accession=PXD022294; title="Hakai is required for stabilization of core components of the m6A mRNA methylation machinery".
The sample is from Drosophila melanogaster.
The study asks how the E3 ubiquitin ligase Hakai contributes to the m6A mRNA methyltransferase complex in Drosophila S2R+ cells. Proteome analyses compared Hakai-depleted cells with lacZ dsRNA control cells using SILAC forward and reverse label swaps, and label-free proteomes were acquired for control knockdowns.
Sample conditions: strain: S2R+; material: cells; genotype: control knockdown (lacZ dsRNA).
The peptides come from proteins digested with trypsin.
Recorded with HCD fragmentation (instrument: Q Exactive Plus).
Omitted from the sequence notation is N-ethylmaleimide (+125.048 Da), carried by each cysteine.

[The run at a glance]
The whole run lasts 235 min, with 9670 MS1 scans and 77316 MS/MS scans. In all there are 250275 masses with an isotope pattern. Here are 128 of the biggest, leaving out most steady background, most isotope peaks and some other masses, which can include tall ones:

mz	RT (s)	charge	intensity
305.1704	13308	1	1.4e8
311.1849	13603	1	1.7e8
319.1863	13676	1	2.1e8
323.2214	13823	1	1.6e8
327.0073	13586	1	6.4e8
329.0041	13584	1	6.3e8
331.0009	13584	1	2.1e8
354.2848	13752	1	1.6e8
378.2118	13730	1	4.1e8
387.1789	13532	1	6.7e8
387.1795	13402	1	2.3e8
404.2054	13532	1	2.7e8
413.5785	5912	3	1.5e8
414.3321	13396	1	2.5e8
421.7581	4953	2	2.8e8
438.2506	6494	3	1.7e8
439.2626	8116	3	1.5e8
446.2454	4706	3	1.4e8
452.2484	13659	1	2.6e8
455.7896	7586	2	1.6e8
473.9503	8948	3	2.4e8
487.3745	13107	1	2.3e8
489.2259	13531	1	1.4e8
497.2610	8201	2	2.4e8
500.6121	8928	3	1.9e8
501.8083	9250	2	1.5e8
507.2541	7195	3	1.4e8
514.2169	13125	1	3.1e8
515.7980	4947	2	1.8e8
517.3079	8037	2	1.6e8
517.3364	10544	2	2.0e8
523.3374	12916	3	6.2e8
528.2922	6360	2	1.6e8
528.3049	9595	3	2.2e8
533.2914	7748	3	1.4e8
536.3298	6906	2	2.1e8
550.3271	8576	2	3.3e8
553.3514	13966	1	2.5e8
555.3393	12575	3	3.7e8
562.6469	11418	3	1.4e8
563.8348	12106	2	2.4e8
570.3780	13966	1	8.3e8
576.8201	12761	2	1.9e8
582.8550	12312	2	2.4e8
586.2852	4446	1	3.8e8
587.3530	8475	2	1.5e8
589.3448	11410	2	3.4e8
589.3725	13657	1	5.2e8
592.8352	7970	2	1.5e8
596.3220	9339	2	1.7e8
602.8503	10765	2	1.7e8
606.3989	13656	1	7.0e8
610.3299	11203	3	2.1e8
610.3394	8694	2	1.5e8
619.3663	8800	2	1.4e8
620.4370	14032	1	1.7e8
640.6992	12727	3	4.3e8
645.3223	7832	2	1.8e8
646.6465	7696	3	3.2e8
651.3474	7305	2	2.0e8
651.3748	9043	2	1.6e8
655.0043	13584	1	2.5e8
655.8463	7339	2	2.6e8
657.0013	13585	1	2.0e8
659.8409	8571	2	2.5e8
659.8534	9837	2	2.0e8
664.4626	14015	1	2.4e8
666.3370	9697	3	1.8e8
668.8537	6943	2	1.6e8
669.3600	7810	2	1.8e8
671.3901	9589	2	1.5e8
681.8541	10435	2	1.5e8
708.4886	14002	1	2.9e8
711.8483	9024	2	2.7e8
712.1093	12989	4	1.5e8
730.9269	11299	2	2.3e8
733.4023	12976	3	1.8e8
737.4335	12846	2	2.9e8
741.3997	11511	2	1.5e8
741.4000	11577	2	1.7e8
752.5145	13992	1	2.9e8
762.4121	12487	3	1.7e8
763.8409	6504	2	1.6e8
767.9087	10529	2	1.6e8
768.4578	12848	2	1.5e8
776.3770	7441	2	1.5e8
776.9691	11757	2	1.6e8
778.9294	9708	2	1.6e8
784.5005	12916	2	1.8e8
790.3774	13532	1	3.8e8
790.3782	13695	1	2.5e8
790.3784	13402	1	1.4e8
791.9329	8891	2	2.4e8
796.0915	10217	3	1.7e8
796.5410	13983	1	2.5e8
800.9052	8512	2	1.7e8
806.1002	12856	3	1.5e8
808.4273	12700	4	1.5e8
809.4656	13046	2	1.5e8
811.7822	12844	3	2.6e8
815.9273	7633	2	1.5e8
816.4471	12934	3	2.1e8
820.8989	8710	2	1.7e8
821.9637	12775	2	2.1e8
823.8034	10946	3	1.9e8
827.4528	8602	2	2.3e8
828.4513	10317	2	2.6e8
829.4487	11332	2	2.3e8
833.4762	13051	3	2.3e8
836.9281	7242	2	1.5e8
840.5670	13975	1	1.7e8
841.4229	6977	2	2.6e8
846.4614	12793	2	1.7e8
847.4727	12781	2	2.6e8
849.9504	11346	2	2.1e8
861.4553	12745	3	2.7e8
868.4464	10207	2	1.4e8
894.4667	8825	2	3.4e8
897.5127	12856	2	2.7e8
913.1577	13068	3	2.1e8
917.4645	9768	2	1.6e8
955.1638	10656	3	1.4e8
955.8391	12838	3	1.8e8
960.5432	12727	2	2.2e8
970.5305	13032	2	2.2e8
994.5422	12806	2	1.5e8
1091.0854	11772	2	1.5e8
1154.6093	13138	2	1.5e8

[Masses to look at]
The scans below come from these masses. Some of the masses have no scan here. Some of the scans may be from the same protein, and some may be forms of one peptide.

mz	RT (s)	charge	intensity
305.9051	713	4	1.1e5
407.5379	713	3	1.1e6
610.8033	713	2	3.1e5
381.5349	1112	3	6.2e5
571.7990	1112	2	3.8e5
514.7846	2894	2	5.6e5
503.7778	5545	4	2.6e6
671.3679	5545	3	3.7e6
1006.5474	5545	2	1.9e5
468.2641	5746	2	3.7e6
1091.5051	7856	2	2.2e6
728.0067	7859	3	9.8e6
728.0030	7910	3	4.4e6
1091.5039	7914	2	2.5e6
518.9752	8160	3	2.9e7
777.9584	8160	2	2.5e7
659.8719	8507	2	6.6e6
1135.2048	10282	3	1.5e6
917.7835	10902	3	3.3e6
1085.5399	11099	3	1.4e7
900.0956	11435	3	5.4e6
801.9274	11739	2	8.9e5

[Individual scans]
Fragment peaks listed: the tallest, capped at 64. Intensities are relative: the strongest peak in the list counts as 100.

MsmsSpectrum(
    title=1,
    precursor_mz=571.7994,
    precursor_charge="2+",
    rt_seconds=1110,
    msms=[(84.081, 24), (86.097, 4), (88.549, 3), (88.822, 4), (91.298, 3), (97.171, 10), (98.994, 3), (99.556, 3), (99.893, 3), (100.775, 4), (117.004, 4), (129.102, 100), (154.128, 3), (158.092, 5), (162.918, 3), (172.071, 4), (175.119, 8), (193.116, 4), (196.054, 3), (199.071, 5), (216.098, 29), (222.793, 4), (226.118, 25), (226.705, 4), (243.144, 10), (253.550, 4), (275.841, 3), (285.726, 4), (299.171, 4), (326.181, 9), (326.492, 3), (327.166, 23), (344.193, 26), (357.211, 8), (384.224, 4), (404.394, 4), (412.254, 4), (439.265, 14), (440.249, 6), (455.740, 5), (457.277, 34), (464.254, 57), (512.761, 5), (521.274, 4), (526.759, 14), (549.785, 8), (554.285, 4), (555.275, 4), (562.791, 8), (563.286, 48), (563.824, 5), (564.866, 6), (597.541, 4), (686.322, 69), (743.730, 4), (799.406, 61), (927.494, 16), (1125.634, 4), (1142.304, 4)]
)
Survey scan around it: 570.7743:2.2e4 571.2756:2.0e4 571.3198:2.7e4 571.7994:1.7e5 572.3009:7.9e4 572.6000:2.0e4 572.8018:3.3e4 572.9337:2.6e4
Fragment assignments: 686.322 (y_6) | 799.406 (y_7) | 464.254 (y_8(2+)) | 563.286 (precursor-NH3(2+)) | 457.277 (b_4) | 216.098 (b_2) | 344.193 (b_3) | 84.081 (immonium K-NH3) | 327.166 (b_3-NH3) | 927.494 (y_8) | 439.265 (b_4-H2O) | 243.144 (int(NK)) | 326.181 (b_3-H2O) | 175.119 (y_1) | 562.791 (precursor-H2O(2+)) | 357.211 (int(KID)) | 440.249 (b_4-NH3) | 199.071 (b_2-NH3) | 455.740 (y_8-NH3(2+)) | 512.761 (y_9-NH3(2+)) | 158.092 (y_1-NH3) | 521.274 (y_9(2+)) | 86.097 (immonium L/I) | 555.275 (b_5-NH3)
Plausible peptides: {"TNKIDPNQGR": "99%"}

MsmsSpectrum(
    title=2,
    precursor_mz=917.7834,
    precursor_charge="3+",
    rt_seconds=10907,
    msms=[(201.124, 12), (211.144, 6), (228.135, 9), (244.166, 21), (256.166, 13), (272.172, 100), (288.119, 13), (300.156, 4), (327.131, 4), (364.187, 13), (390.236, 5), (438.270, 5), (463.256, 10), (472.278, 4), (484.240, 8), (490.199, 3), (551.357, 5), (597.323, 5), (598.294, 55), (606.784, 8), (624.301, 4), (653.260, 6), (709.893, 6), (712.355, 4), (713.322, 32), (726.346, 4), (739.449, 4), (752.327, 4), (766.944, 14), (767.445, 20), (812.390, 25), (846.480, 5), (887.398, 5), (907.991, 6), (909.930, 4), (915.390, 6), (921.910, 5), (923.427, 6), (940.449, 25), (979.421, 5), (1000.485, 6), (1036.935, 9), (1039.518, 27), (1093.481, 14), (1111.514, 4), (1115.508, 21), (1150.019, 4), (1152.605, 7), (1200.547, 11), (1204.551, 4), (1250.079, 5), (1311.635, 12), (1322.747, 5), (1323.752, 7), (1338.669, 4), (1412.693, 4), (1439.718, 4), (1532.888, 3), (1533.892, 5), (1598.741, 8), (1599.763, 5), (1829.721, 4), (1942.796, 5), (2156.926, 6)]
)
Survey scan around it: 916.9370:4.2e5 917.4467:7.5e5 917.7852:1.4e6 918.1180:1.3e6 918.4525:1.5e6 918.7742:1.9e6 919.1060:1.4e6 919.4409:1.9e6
Fragment assignments: 272.172 (y_2) | 598.294 (y_5) | 713.322 (y_6) | 1039.518 (y_9) | 812.390 (y_7) | 940.449 (y_8) | 1115.508 (b_9) | 288.119 (int(TGE)) | 364.187 (b_3) | 201.124 (b_2) | 1311.635 (b_11) | 463.256 (b_4) | 228.135 (int(VQ)) | 484.240 (int(PVTGE)) | 1598.741 (b_14) | 1152.605 (y_10) | 923.427 (y_8-NH3) | 1000.485 (b_8) | 597.323 (int(PVTGEI)) | 887.398 (b_7) | 327.131 (int(DPN)) | 1338.669 (y_12) | 1439.718 (y_13) | 300.156 (int(GEI)) | 490.199 (int(NM[Oxidation]ID))
Plausible peptides: {"TVYVYNM[Oxidation]IDPVTGEIVQVDPNDPR selected as M+1": "99%"}

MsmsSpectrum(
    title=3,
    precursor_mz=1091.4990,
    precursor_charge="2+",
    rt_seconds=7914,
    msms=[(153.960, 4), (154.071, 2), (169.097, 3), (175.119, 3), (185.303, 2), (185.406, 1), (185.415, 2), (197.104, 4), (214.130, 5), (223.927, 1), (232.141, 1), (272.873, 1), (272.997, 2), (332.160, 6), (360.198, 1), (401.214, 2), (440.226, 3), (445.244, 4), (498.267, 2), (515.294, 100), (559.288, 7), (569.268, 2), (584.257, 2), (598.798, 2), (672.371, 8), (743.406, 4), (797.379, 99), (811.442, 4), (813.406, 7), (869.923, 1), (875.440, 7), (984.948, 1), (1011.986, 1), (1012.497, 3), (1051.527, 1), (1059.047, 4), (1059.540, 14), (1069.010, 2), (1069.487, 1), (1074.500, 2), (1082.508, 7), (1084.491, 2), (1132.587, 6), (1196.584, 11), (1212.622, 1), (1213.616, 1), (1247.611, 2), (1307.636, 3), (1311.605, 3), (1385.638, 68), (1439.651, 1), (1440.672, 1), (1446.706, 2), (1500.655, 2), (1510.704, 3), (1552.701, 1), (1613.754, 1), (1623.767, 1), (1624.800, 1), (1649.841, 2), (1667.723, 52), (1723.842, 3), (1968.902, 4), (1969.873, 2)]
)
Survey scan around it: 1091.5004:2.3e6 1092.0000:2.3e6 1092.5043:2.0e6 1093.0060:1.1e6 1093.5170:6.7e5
Fragment assignments: 515.294 (y_5) | 797.379 (b_7) | 1385.638 (y_12) | 1667.723 (b_14) | 1082.508 (b_10) | 214.130 (b_2) | 197.104 (b_2-NH3) | 743.406 (y_7) | 1968.902 (y_17) | 175.119 (y_1) | 440.226 (b_4) | 569.268 (b_5) | 498.267 (y_5-NH3) | 401.214 (y_4-NH3) | 1500.655 (y_13) | 584.257 (int(PEEID)) | 1613.754 (y_14) | 1552.701 (b_13) | 232.141 (y_2) | 984.948 (y_17(2+))
Plausible peptides: {"GRPEEIDPSTCEIDPVSGR": "90%"}

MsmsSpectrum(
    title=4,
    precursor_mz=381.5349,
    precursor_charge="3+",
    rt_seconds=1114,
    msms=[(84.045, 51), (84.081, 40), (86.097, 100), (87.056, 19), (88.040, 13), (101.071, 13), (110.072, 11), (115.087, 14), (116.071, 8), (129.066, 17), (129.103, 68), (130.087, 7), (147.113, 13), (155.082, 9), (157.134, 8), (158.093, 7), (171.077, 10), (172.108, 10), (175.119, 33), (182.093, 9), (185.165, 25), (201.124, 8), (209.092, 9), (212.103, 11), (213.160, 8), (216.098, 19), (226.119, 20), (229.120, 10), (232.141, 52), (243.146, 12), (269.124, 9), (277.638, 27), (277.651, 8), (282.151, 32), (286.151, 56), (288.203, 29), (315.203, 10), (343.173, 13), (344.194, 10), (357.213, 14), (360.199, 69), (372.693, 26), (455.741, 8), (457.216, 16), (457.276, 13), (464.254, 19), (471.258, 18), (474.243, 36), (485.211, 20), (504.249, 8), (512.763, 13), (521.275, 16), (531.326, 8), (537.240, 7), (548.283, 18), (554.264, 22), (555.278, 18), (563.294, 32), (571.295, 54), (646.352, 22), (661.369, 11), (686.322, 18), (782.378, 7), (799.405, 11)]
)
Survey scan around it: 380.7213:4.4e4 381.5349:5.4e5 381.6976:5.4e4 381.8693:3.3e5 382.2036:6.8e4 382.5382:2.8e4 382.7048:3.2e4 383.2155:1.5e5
Same neutral mass as scan 1, at another charge and at about the same time. Shared peaks include scan 1's b_2, b_3, b_4, y_1, y_6, y_7, y_8(2+) and y_9(2+).
Fragment assignments: 86.097 (immonium L/I) | 360.199 (y_3) | 286.151 (y_5(2+)) | 571.295 (y_5) | 232.141 (y_2) | 84.045 (immonium Q-NH3) | 84.081 (immonium K-NH3) | 474.243 (y_4) | 175.119 (y_1) | 277.638 (y_5-NH3(2+)) | 554.264 (y_5-NH3) | 464.254 (y_8(2+)) | 216.098 (b_2) | 87.056 (immonium N) | 555.278 (b_5-NH3) | 686.322 (y_6) | 471.258 (int(NKID)) | 521.275 (y_9(2+)) | 457.216 (y_4-NH3) | 357.213 (int(KID)) | 512.763 (y_9-NH3(2+)) | 101.071 (immonium Q) | 457.276 (b_4) | 88.040 (immonium D) | 343.173 (y_3-NH3) | 243.146 (int(NK)) | 799.405 (y_7) | 212.103 (int(PN)) | 229.120 (int(ID)) | 344.194 (b_3) | 455.741 (y_8-NH3(2+)) | 277.651 (b_5-H2O(2+)) | 201.124 (int(ID-CO)) | 158.093 (y_1-NH3) | 782.378 (y_7-NH3)
Plausible peptides: {"TNKIDPNQGR": "99%"}

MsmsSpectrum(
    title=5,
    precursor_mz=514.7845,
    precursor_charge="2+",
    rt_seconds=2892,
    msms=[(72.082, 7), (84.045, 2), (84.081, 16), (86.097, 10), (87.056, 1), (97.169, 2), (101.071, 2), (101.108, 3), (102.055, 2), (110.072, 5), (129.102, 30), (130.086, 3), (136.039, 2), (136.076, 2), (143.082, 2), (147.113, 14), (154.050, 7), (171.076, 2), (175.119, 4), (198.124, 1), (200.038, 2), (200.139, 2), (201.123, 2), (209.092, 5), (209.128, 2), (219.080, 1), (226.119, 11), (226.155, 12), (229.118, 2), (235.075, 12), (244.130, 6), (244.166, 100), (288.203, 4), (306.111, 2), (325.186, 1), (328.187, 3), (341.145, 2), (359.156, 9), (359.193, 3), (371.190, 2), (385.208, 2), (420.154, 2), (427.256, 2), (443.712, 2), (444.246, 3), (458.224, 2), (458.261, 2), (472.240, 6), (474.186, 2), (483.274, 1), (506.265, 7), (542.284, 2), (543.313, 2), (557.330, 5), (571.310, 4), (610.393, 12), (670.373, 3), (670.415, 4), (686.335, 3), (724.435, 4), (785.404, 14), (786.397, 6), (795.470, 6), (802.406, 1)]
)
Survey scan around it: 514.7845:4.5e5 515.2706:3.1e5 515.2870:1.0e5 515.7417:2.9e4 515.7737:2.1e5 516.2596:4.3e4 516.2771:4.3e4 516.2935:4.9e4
Fragment assignments: 244.166 (y_2) | 129.102 (y_1-H2O) | 84.081 (immonium K-NH3) | 147.113 (y_1) | 785.404 (b_7) | 226.155 (y_2-H2O) | 226.119 (b_2-H2O) | 86.097 (immonium L/I) | 359.156 (b_3) | 72.082 (immonium V) | 244.130 (b_2) | 472.240 (b_4) | 557.330 (y_5) | 571.310 (b_5) | 670.415 (y_6) | 101.108 (immonium K) | 359.193 (y_3) | 444.246 (a_4) | 670.373 (b_6) | 328.187 (int(DIV)) | 130.086 (y_1-NH3) | 201.123 (int(DI-CO)) | 341.145 (b_3-H2O) | 458.261 (y_4) | 543.313 (a_5) | 229.118 (int(DI)) | 427.256 (int(DIVV))
Plausible peptides: {"DKDIVVDPK": "99%"}

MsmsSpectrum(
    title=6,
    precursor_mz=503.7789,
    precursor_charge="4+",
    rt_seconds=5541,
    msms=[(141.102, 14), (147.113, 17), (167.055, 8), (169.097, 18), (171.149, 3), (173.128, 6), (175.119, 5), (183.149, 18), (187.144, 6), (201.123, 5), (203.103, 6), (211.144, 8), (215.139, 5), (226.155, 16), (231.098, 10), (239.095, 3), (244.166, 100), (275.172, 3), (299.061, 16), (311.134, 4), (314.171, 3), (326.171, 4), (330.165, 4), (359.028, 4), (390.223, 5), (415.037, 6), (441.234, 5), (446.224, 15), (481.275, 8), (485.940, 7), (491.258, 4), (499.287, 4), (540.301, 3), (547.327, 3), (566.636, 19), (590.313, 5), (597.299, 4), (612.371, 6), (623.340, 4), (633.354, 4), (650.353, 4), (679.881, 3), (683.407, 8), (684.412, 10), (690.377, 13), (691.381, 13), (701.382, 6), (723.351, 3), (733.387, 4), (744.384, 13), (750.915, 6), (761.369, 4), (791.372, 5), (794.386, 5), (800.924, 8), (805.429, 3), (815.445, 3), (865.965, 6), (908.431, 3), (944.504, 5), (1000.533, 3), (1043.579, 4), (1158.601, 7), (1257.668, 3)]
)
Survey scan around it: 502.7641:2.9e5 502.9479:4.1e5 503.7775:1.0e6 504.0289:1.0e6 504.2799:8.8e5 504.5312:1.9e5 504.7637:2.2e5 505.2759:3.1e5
Fragment assignments: 244.166 (y_2) | 169.097 (b_2) | 147.113 (y_1) | 226.155 (y_2-H2O) | 141.102 (a_2) | 701.382 (y_13(2+)) | 865.965 (y_16(2+)) | 750.915 (y_14(2+)) | 441.234 (y_4-NH3) | 590.313 (b_17(3+)) | 330.165 (int(TEV)) | 540.301 (y_5-NH3) | 314.171 (int(VVD)) | 815.445 (y_15(2+))
Plausible peptides: {"APITEVSASKDKDIVVDPK": "90%"}

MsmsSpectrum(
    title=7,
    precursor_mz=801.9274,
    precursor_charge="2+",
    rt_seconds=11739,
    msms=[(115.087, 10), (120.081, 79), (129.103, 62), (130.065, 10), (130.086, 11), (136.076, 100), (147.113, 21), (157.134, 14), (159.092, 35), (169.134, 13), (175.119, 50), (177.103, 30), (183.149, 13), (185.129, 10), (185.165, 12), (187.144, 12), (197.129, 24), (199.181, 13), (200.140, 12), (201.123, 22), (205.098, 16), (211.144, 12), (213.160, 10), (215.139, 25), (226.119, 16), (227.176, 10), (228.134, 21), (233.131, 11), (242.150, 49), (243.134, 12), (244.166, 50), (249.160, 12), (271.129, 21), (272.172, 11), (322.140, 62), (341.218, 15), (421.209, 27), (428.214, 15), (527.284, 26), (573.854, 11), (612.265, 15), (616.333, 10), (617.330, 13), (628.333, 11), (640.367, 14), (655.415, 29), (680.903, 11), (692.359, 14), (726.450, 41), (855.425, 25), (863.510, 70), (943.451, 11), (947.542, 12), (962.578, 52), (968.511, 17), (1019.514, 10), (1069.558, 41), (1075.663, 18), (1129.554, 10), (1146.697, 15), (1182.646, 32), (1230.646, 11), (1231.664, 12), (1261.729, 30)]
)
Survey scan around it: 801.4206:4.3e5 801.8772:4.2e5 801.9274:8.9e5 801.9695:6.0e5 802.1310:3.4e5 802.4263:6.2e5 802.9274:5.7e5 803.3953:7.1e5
Fragment assignments: 136.076 (immonium Y) | 322.140 (b_3) | 129.103 (y_1-H2O) | 244.166 (y_2) | 1069.558 (y_9) | 1182.646 (y_10) | 421.209 (b_4) | 855.425 (y_7) | 147.113 (y_1) | 968.511 (b_9) | 428.214 (y_7(2+)) | 692.359 (y_6) | 617.330 (b_6-H2O) | 130.086 (y_1-NH3)
Plausible peptides: {"TGYVITIYGYLDPK": "99%"}

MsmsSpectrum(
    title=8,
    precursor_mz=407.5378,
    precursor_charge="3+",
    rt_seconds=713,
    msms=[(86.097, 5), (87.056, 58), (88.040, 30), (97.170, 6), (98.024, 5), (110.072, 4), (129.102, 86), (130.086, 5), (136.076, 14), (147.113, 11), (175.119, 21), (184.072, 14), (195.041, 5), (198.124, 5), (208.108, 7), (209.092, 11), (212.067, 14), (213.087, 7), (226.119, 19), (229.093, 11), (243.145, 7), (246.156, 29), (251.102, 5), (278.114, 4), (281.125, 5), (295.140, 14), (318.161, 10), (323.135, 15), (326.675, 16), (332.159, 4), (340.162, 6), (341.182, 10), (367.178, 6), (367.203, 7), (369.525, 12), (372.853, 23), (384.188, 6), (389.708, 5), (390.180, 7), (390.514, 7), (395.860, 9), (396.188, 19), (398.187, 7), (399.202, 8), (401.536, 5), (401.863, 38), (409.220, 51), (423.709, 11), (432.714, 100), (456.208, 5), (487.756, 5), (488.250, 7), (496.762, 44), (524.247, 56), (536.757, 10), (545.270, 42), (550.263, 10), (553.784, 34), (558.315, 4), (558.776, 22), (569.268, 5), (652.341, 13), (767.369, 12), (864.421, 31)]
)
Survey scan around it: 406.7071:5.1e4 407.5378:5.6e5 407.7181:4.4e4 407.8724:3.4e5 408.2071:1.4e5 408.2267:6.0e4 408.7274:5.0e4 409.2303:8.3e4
Fragment assignments: 432.714 (y_7(2+)) | 87.056 (a_1) | 524.247 (y_4) | 409.220 (y_3) | 496.762 (y_8(2+)) | 545.270 (y_9-NH3(2+)) | 401.863 (precursor-NH3(3+)) | 553.784 (y_9(2+)) | 864.421 (y_7) | 88.040 (immonium D) | 246.156 (y_2) | 175.119 (y_1) | 326.675 (y_5(2+)) | 136.076 (immonium Y) | 212.067 (b_2-NH3) | 652.341 (y_5) | 369.525 (y_9(3+)) | 767.369 (y_6) | 423.709 (y_7-H2O(2+)) | 229.093 (b_2) | 318.161 (y_5-NH3(2+)) | 341.182 (int(KPD)) | 213.087 (int(PD)) | 243.145 (int(NK)) | 398.187 (b_7-NH3(2+)) | 488.250 (y_8-NH3(2+)) | 384.188 (y_6(2+)) | 340.162 (b_3-NH3) | 487.756 (y_8-H2O(2+)) | 456.208 (int(PDKD)) | 569.268 (b_5) | 401.536 (precursor-H2O(3+))
Plausible peptides: {"NNKPDKDYAR": "99%"}

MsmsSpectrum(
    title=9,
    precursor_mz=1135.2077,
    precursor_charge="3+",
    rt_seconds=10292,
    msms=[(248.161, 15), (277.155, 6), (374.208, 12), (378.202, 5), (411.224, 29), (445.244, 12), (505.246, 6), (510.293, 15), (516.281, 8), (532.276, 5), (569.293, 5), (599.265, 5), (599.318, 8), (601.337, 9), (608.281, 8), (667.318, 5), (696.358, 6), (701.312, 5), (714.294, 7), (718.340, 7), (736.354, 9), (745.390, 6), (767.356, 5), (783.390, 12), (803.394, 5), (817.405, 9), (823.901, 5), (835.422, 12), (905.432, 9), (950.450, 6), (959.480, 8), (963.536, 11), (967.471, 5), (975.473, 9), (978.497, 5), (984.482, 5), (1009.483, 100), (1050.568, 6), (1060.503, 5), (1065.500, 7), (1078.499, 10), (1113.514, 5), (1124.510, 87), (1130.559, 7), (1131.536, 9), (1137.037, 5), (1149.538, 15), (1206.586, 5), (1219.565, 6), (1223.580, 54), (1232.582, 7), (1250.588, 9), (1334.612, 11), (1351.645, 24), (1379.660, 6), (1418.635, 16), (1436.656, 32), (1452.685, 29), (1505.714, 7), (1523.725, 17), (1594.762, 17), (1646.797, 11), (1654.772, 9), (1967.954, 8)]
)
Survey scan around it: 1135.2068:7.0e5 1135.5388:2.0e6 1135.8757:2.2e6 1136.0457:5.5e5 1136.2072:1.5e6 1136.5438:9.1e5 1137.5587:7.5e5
Fragment assignments: 1009.483 (y_9) | 1124.510 (y_10) | 1223.580 (y_11) | 1436.656 (b_14) | 1452.685 (y_13) | 411.224 (y_3) | 1351.645 (y_12) | 1523.725 (y_14) | 1594.762 (y_15) | 1418.635 (b_14-H2O) | 248.161 (y_2) | 510.293 (y_4) | 1149.538 (b_11) | 835.422 (b_8) | 783.390 (y_7) | 374.208 (int(PLY)) | 445.244 (int(PLYA)) | 1646.797 (b_16) | 1078.499 (b_10) | 736.354 (b_7) | 1250.588 (b_12) | 1131.536 (b_11-H2O) | 975.473 (y_18-H2O(2+)) | 817.405 (b_8-H2O) | 1967.954 (y_18) | 516.281 (int(PLYAA)) | 718.340 (b_7-H2O) | 1232.582 (b_12-H2O) | 1505.714 (y_14-H2O) | 696.358 (y_6) | 277.155 (b_2) | 950.450 (b_9) | 505.246 (y_9(2+)) | 984.482 (y_18(2+)) | 532.276 (b_5-H2O) | 667.318 (y_12-H2O(2+)) | 1060.503 (b_10-H2O) | 599.265 (int(PESGEV)) | 378.202 (b_3)
Plausible peptides: {"IYTATGEVDQATGEPLYAATQVDPESGEVYTK": "99%"}

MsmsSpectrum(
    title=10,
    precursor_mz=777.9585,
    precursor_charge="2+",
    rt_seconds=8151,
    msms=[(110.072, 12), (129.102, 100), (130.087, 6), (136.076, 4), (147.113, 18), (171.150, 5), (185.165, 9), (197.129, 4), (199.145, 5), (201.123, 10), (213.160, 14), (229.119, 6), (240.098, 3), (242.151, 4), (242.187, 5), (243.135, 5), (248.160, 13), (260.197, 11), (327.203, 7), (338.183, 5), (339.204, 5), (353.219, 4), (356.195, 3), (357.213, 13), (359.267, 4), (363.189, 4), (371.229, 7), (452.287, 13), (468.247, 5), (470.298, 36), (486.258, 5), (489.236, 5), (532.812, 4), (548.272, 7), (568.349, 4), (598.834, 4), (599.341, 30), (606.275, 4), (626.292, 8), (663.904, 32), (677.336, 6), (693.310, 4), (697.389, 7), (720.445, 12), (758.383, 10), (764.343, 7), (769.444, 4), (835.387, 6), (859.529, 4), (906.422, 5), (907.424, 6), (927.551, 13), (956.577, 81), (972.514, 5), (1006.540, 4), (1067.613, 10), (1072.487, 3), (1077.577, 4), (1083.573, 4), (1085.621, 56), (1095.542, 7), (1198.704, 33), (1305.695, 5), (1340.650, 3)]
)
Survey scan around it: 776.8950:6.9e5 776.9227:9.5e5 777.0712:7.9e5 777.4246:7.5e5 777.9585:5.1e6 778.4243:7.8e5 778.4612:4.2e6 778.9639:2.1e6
Fragment assignments: 129.102 (y_1-H2O) | 956.577 (y_9) | 1085.621 (y_10) | 470.298 (b_4) | 1198.704 (y_11) | 663.904 (y_12(2+)) | 599.341 (b_5) | 147.113 (y_1) | 213.160 (int(IV)) | 357.213 (b_3) | 452.287 (b_4-H2O) | 720.445 (y_13(2+)) | 260.197 (y_2) | 1067.613 (y_10-H2O) | 201.123 (a_2) | 185.165 (int(IV-CO)) | 371.229 (y_7-NH3(2+)) | 130.087 (y_1-NH3) | 229.119 (b_2) | 242.187 (y_2-H2O) | 243.135 (int(IE)) | 339.204 (b_3-H2O) | 769.444 (precursor-NH3(2+)) | 359.267 (y_3) | 598.834 (b_11(2+)) | 242.151 (int(QI)) | 1083.573 (b_10) | 859.529 (y_8)
Plausible peptides: {"DIKIEPTTGQIVLK": "99%"}

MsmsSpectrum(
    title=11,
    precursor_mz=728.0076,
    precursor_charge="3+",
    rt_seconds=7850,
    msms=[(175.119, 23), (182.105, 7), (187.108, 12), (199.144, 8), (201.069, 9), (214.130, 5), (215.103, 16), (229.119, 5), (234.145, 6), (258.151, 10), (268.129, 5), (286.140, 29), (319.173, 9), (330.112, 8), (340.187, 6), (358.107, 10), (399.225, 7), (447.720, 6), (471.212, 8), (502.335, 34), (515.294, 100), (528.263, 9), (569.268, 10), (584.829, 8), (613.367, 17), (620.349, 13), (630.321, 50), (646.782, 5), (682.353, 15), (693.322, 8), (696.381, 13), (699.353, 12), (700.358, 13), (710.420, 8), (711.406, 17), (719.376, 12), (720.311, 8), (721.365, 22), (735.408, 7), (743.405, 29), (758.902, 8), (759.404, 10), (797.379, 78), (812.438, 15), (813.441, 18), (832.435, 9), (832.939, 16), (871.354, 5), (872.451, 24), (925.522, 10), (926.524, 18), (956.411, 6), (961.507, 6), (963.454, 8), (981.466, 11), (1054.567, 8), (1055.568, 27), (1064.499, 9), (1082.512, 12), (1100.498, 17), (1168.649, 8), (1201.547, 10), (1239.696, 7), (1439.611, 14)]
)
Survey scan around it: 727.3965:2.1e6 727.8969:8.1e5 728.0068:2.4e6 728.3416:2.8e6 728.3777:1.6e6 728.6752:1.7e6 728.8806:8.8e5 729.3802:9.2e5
Same neutral mass as scan 3, at another charge. The peaks in common include scan 3's b_2, b_5, b_7, b_10, y_1, y_5 and y_7.
Fragment assignments: 515.294 (y_5) | 797.379 (b_7) | 630.321 (y_6) | 286.140 (int(PST)) | 743.405 (y_7) | 872.451 (y_8) | 175.119 (y_1) | 1100.498 (y_9) | 682.353 (b_6) | 1439.611 (b_12) | 187.108 (int(VS)) | 1082.512 (b_10) | 981.466 (b_9) | 569.268 (b_5) | 358.107 (int(CE)) | 258.151 (y_5(2+)) | 1201.547 (y_10) | 1064.499 (b_10-H2O) | 319.173 (y_3) | 720.311 (b_12(2+)) | 963.454 (b_9-H2O) | 330.112 (int(TC)) | 693.322 (y_12(2+)) | 447.720 (b_8(2+)) | 229.119 (int(ID)) | 214.130 (b_2) | 646.782 (b_11-H2O(2+)) | 268.129 (int(PST-H2O))
Plausible peptides: {"GRPEEIDPSTCEIDPVSGR": "99%"}

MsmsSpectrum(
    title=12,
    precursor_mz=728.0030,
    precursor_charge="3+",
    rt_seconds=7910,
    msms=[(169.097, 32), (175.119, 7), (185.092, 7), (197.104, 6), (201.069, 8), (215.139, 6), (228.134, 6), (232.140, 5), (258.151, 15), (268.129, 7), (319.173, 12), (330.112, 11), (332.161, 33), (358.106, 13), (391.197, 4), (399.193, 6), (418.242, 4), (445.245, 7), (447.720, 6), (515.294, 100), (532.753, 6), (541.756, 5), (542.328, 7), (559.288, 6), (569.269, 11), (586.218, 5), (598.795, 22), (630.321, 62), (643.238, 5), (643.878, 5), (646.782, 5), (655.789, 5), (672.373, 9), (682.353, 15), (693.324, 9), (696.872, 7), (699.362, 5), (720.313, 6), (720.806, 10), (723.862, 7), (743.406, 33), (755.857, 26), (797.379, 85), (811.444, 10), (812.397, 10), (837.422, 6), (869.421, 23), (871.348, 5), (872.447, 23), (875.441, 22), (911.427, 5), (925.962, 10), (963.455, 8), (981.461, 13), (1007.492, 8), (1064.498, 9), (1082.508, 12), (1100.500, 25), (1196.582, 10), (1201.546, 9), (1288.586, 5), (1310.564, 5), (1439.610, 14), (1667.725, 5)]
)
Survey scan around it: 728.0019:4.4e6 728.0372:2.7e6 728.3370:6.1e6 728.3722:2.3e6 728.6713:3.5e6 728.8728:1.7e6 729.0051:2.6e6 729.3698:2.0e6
Same neutral mass as scan 3, at another charge and at about the same time. Shared peaks include that scan's b_5, b_7, b_10, b_14, y_1, y_2, y_5 and y_7.
Fragment assignments: 515.294 (y_5) | 797.379 (b_7) | 630.321 (y_6) | 743.406 (y_7) | 1100.500 (y_9) | 872.447 (y_8) | 682.353 (b_6) | 258.151 (y_5(2+)) | 1439.610 (b_12) | 358.106 (int(CE)) | 981.461 (b_9) | 1082.508 (b_10) | 319.173 (y_3) | 569.269 (b_5) | 330.112 (int(TC)) | 693.324 (y_12(2+)) | 1201.546 (y_10) | 1064.498 (b_10-H2O) | 963.455 (b_9-H2O) | 185.092 (int(PS)) | 175.119 (y_1) | 197.104 (b_2-NH3) | 720.313 (b_12(2+)) | 447.720 (b_8(2+)) | 532.753 (b_10-H2O(2+)) | 399.193 (b_7(2+)) | 541.756 (b_10(2+)) | 586.218 (int(CEID)) | 232.140 (y_2) | 655.789 (b_11(2+)) | 646.782 (b_11-H2O(2+)) | 643.238 (int(PSTCE)) | 1288.586 (y_11) | 1310.564 (b_11) | 1667.725 (b_14) | 418.242 (y_4)
Plausible peptides: {"GRPEEIDPSTCEIDPVSGR": "90%"}

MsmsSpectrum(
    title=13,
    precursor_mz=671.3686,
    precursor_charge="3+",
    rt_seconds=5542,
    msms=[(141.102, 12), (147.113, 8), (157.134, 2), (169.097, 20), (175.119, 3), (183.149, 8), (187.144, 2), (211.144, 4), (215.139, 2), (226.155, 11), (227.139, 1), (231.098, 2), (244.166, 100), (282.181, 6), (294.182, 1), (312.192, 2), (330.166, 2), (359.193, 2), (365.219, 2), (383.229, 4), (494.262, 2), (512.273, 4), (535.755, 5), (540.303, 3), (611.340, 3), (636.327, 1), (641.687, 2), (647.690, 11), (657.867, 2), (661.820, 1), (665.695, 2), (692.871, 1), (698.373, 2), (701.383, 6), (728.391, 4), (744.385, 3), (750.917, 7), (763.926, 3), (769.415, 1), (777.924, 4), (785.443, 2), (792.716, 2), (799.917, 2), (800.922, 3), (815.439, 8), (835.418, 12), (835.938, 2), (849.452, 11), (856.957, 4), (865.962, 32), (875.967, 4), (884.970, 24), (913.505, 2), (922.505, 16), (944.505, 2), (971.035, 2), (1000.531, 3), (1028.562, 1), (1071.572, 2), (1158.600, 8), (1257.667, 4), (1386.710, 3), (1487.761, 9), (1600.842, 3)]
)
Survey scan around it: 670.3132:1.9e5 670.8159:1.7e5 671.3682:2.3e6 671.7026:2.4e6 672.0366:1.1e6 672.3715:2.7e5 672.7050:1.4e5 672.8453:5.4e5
Same neutral mass as scan 6, in a different charge state and at about the same time. Shared peaks include scan 6's b_2, y_1, y_2, y_13(2+), y_14(2+), y_15(2+) and y_16(2+).
Fragment assignments: 244.166 (y_2) | 865.962 (y_16(2+)) | 884.970 (b_17(2+)) | 169.097 (b_2) | 922.505 (y_17(2+)) | 141.102 (a_2) | 226.155 (y_2-H2O) | 647.690 (y_18(3+)) | 183.149 (int(PI-CO)) | 815.439 (y_15(2+)) | 147.113 (y_1) | 750.917 (y_14(2+)) | 701.383 (y_13(2+)) | 282.181 (b_3) | 777.924 (b_15(2+)) | 728.391 (b_14(2+)) | 512.273 (b_5) | 875.967 (b_17-H2O(2+)) | 383.229 (b_4) | 211.144 (int(PI)) | 856.957 (y_16-H2O(2+)) | 540.303 (y_5-NH3) | 611.340 (b_6) | 359.193 (y_3) | 913.505 (y_17-H2O(2+)) | 494.262 (b_5-H2O) | 215.139 (int(IT)) | 312.192 (int(PIT)) | 657.867 (y_12(2+)) | 231.098 (int(TE)) | 971.035 (y_18(2+)) | 365.219 (b_4-H2O) | 785.443 (y_7) | 665.695 (precursor-NH3(3+)) | 698.373 (b_7) | 330.166 (int(TEV)) | 187.144 (int(IT-CO)) | 1028.562 (y_9) | 769.415 (b_8) | 692.871 (y_13-NH3(2+)) | 227.139 (y_2-NH3) | 294.182 (int(PIT-H2O))
Plausible peptides: {"APITEVSASKDKDIVVDPK": "99%"}

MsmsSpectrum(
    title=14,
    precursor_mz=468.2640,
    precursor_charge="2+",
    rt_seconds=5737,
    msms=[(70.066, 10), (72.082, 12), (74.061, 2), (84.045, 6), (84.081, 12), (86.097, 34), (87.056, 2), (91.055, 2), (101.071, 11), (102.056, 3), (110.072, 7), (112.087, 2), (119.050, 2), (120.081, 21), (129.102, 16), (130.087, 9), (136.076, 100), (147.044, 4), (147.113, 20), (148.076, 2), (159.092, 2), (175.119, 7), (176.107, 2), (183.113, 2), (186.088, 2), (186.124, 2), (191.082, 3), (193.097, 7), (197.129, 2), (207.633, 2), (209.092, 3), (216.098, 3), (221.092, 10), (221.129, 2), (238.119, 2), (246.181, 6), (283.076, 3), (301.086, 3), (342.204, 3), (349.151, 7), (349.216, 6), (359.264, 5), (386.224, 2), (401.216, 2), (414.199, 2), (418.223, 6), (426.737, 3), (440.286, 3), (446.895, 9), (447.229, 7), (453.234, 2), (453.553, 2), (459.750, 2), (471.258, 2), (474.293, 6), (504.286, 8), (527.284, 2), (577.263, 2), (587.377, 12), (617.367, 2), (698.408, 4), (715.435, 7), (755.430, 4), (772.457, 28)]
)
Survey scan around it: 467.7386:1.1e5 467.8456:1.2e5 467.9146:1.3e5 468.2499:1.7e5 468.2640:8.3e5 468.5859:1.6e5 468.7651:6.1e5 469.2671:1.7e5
Fragment assignments: 136.076 (immonium Y) | 86.097 (immonium L/I) | 772.457 (y_7) | 147.113 (y_1) | 129.102 (y_1-H2O) | 72.082 (immonium V) | 587.377 (y_5) | 84.081 (immonium K-NH3) | 101.071 (immonium Q) | 221.092 (b_2) | 130.087 (y_1-NH3) | 715.435 (y_6) | 193.097 (a_2) | 349.151 (b_3) | 84.045 (immonium Q-NH3) | 349.216 (y_6-H2O(2+)) | 246.181 (y_2) | 474.293 (y_4) | 359.264 (y_3) | 698.408 (y_6-NH3) | 755.430 (y_7-NH3) | 342.204 (int(IDL)) | 186.088 (int(GQ)) | 459.750 (precursor-NH3(2+)) | 414.199 (int(GQID)) | 577.263 (b_5)
Plausible peptides: {"YGQIDLVK": "99%"}

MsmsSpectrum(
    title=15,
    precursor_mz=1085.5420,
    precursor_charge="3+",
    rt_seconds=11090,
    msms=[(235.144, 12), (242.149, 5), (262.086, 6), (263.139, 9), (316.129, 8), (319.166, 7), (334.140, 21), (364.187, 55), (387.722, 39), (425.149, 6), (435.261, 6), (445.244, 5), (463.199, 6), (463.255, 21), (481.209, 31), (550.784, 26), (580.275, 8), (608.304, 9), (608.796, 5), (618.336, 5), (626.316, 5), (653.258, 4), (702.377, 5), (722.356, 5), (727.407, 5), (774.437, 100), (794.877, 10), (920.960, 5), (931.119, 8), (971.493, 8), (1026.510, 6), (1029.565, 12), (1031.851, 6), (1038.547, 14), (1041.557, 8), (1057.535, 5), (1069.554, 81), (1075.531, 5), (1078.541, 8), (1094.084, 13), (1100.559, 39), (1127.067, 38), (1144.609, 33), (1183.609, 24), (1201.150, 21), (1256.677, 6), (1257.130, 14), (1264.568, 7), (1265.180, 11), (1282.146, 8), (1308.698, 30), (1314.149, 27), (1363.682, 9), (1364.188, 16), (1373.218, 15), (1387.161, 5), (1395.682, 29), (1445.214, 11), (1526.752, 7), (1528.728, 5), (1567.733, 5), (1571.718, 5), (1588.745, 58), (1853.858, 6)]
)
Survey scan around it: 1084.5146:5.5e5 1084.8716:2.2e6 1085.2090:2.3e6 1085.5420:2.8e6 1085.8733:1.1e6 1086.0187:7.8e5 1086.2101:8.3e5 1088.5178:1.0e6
Fragment assignments: 774.437 (y_7) | 1069.554 (y_20(2+)) | 364.187 (b_3) | 387.722 (y_7(2+)) | 1100.559 (y_10) | 1127.067 (y_21(2+)) | 1395.682 (y_25(2+)) | 1314.149 (y_24(2+)) | 550.784 (y_10(2+)) | 1183.609 (y_22(2+)) | 463.255 (b_4) | 1364.188 (y_25-CH4SO(2+) isotope) | 1257.130 (y_23(2+)) | 235.144 (int(VY-CO)) | 1445.214 (y_26(2+)) | 263.139 (int(VY)) | 1363.682 (y_25-CH4SO(2+)) | 1282.146 (y_24-CH4SO(2+)) | 971.493 (y_18(2+)) | 1526.752 (y_27(2+)) | 435.261 (a_4) | 262.086 (int(NM[Oxidation])) | 425.149 (int(YNM[Oxidation])) | 1387.161 (y_25-NH3(2+)) | 722.356 (b_6-H2O) | 626.316 (b_5)
Plausible peptides: {"TVYVYNM[Oxidation]IDPVTGEIVQVDPNDPRFAGAR selected as M+2": "99%"}

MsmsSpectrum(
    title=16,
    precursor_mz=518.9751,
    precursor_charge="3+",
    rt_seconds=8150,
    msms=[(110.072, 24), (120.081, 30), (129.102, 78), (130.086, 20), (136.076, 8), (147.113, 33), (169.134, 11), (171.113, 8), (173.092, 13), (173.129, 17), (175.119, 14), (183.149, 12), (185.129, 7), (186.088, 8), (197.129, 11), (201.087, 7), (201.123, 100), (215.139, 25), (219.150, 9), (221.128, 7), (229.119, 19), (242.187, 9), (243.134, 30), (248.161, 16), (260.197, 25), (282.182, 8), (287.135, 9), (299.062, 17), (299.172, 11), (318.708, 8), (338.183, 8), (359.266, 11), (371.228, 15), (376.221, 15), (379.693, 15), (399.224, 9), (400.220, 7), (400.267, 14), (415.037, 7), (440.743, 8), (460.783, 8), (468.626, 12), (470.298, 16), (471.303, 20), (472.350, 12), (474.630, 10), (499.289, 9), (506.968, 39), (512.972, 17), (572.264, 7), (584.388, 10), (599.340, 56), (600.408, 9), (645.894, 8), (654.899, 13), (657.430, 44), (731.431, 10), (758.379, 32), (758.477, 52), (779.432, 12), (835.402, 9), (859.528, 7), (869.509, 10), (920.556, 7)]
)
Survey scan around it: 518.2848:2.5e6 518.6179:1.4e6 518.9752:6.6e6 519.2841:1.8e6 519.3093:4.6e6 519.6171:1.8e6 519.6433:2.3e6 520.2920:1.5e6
The same neutral mass as scan 10, at another charge and at about the same time. The peaks in common include that scan's b_2, b_4, b_5, y_1, y_2, y_3 and y_8.
Fragment assignments: 201.123 (a_2) | 129.102 (y_1-H2O) | 599.340 (b_5) | 758.477 (y_7) | 657.430 (y_6) | 147.113 (y_1) | 243.134 (int(IE)) | 260.197 (y_2) | 215.139 (int(IE-CO)) | 130.086 (y_1-NH3) | 229.119 (b_2) | 512.972 (precursor-H2O(3+)) | 470.298 (b_4) | 371.228 (y_7-NH3(2+)) | 654.899 (y_12-H2O(2+)) | 472.350 (y_4) | 779.432 (b_7-H2O) | 299.172 (int(GQI)) | 359.266 (y_3) | 287.135 (int(TGQ)) | 399.224 (b_7(2+)) | 600.408 (y_5) | 242.187 (y_2-H2O) | 186.088 (int(GQ)) | 440.743 (b_8-H2O(2+)) | 859.528 (y_8) | 400.220 (int(TGQI))
Plausible peptides: {"DIKIEPTTGQIVLK": "99%"}

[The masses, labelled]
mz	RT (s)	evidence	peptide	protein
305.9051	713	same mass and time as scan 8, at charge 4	NNKPDKDYAR	cora
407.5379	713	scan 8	NNKPDKDYAR	cora
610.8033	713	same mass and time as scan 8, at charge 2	NNKPDKDYAR	cora
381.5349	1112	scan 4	TNKIDPNQGR	cora
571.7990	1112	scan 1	TNKIDPNQGR	cora
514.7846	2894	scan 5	DKDIVVDPK	cora
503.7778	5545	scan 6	APITEVSASKDKDIVVDPK	cora
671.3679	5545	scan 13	APITEVSASKDKDIVVDPK	cora
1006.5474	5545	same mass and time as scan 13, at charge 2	APITEVSASKDKDIVVDPK	cora
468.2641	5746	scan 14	YGQIDLVK	cora
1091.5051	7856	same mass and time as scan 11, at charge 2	GRPEEIDPSTCEIDPVSGR	cora
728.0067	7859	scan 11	GRPEEIDPSTCEIDPVSGR	cora
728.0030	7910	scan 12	GRPEEIDPSTCEIDPVSGR	cora
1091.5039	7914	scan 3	GRPEEIDPSTCEIDPVSGR	cora
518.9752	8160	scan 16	DIKIEPTTGQIVLK	cora
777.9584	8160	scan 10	DIKIEPTTGQIVLK	cora
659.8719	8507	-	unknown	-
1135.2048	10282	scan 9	IYTATGEVDQATGEPLYAATQVDPESGEVYTK	cora
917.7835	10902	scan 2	TVYVYNM[Oxidation]IDPVTGEIVQVDPNDPR selected as M+1	cora
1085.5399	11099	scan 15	TVYVYNM[Oxidation]IDPVTGEIVQVDPNDPRFAGAR selected as M+2	cora
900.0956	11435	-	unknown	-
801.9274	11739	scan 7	TGYVITIYGYLDPK	cora

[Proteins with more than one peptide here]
- Scans 1, 2, 3, 4, 5, 6, 7, 8, 9, 10, 11, 12, 13, 14, 15 and 16: 11 peptides of Protein 4.1 homolog (cora, Q9V8R9). These scans cover residues 975-984, 1037-1044, 1061-1074, 1081-1090, 1107-1125, 1154-1167, 1191-1222, 1248-1266 and 1274-1302 of its 1698 residues.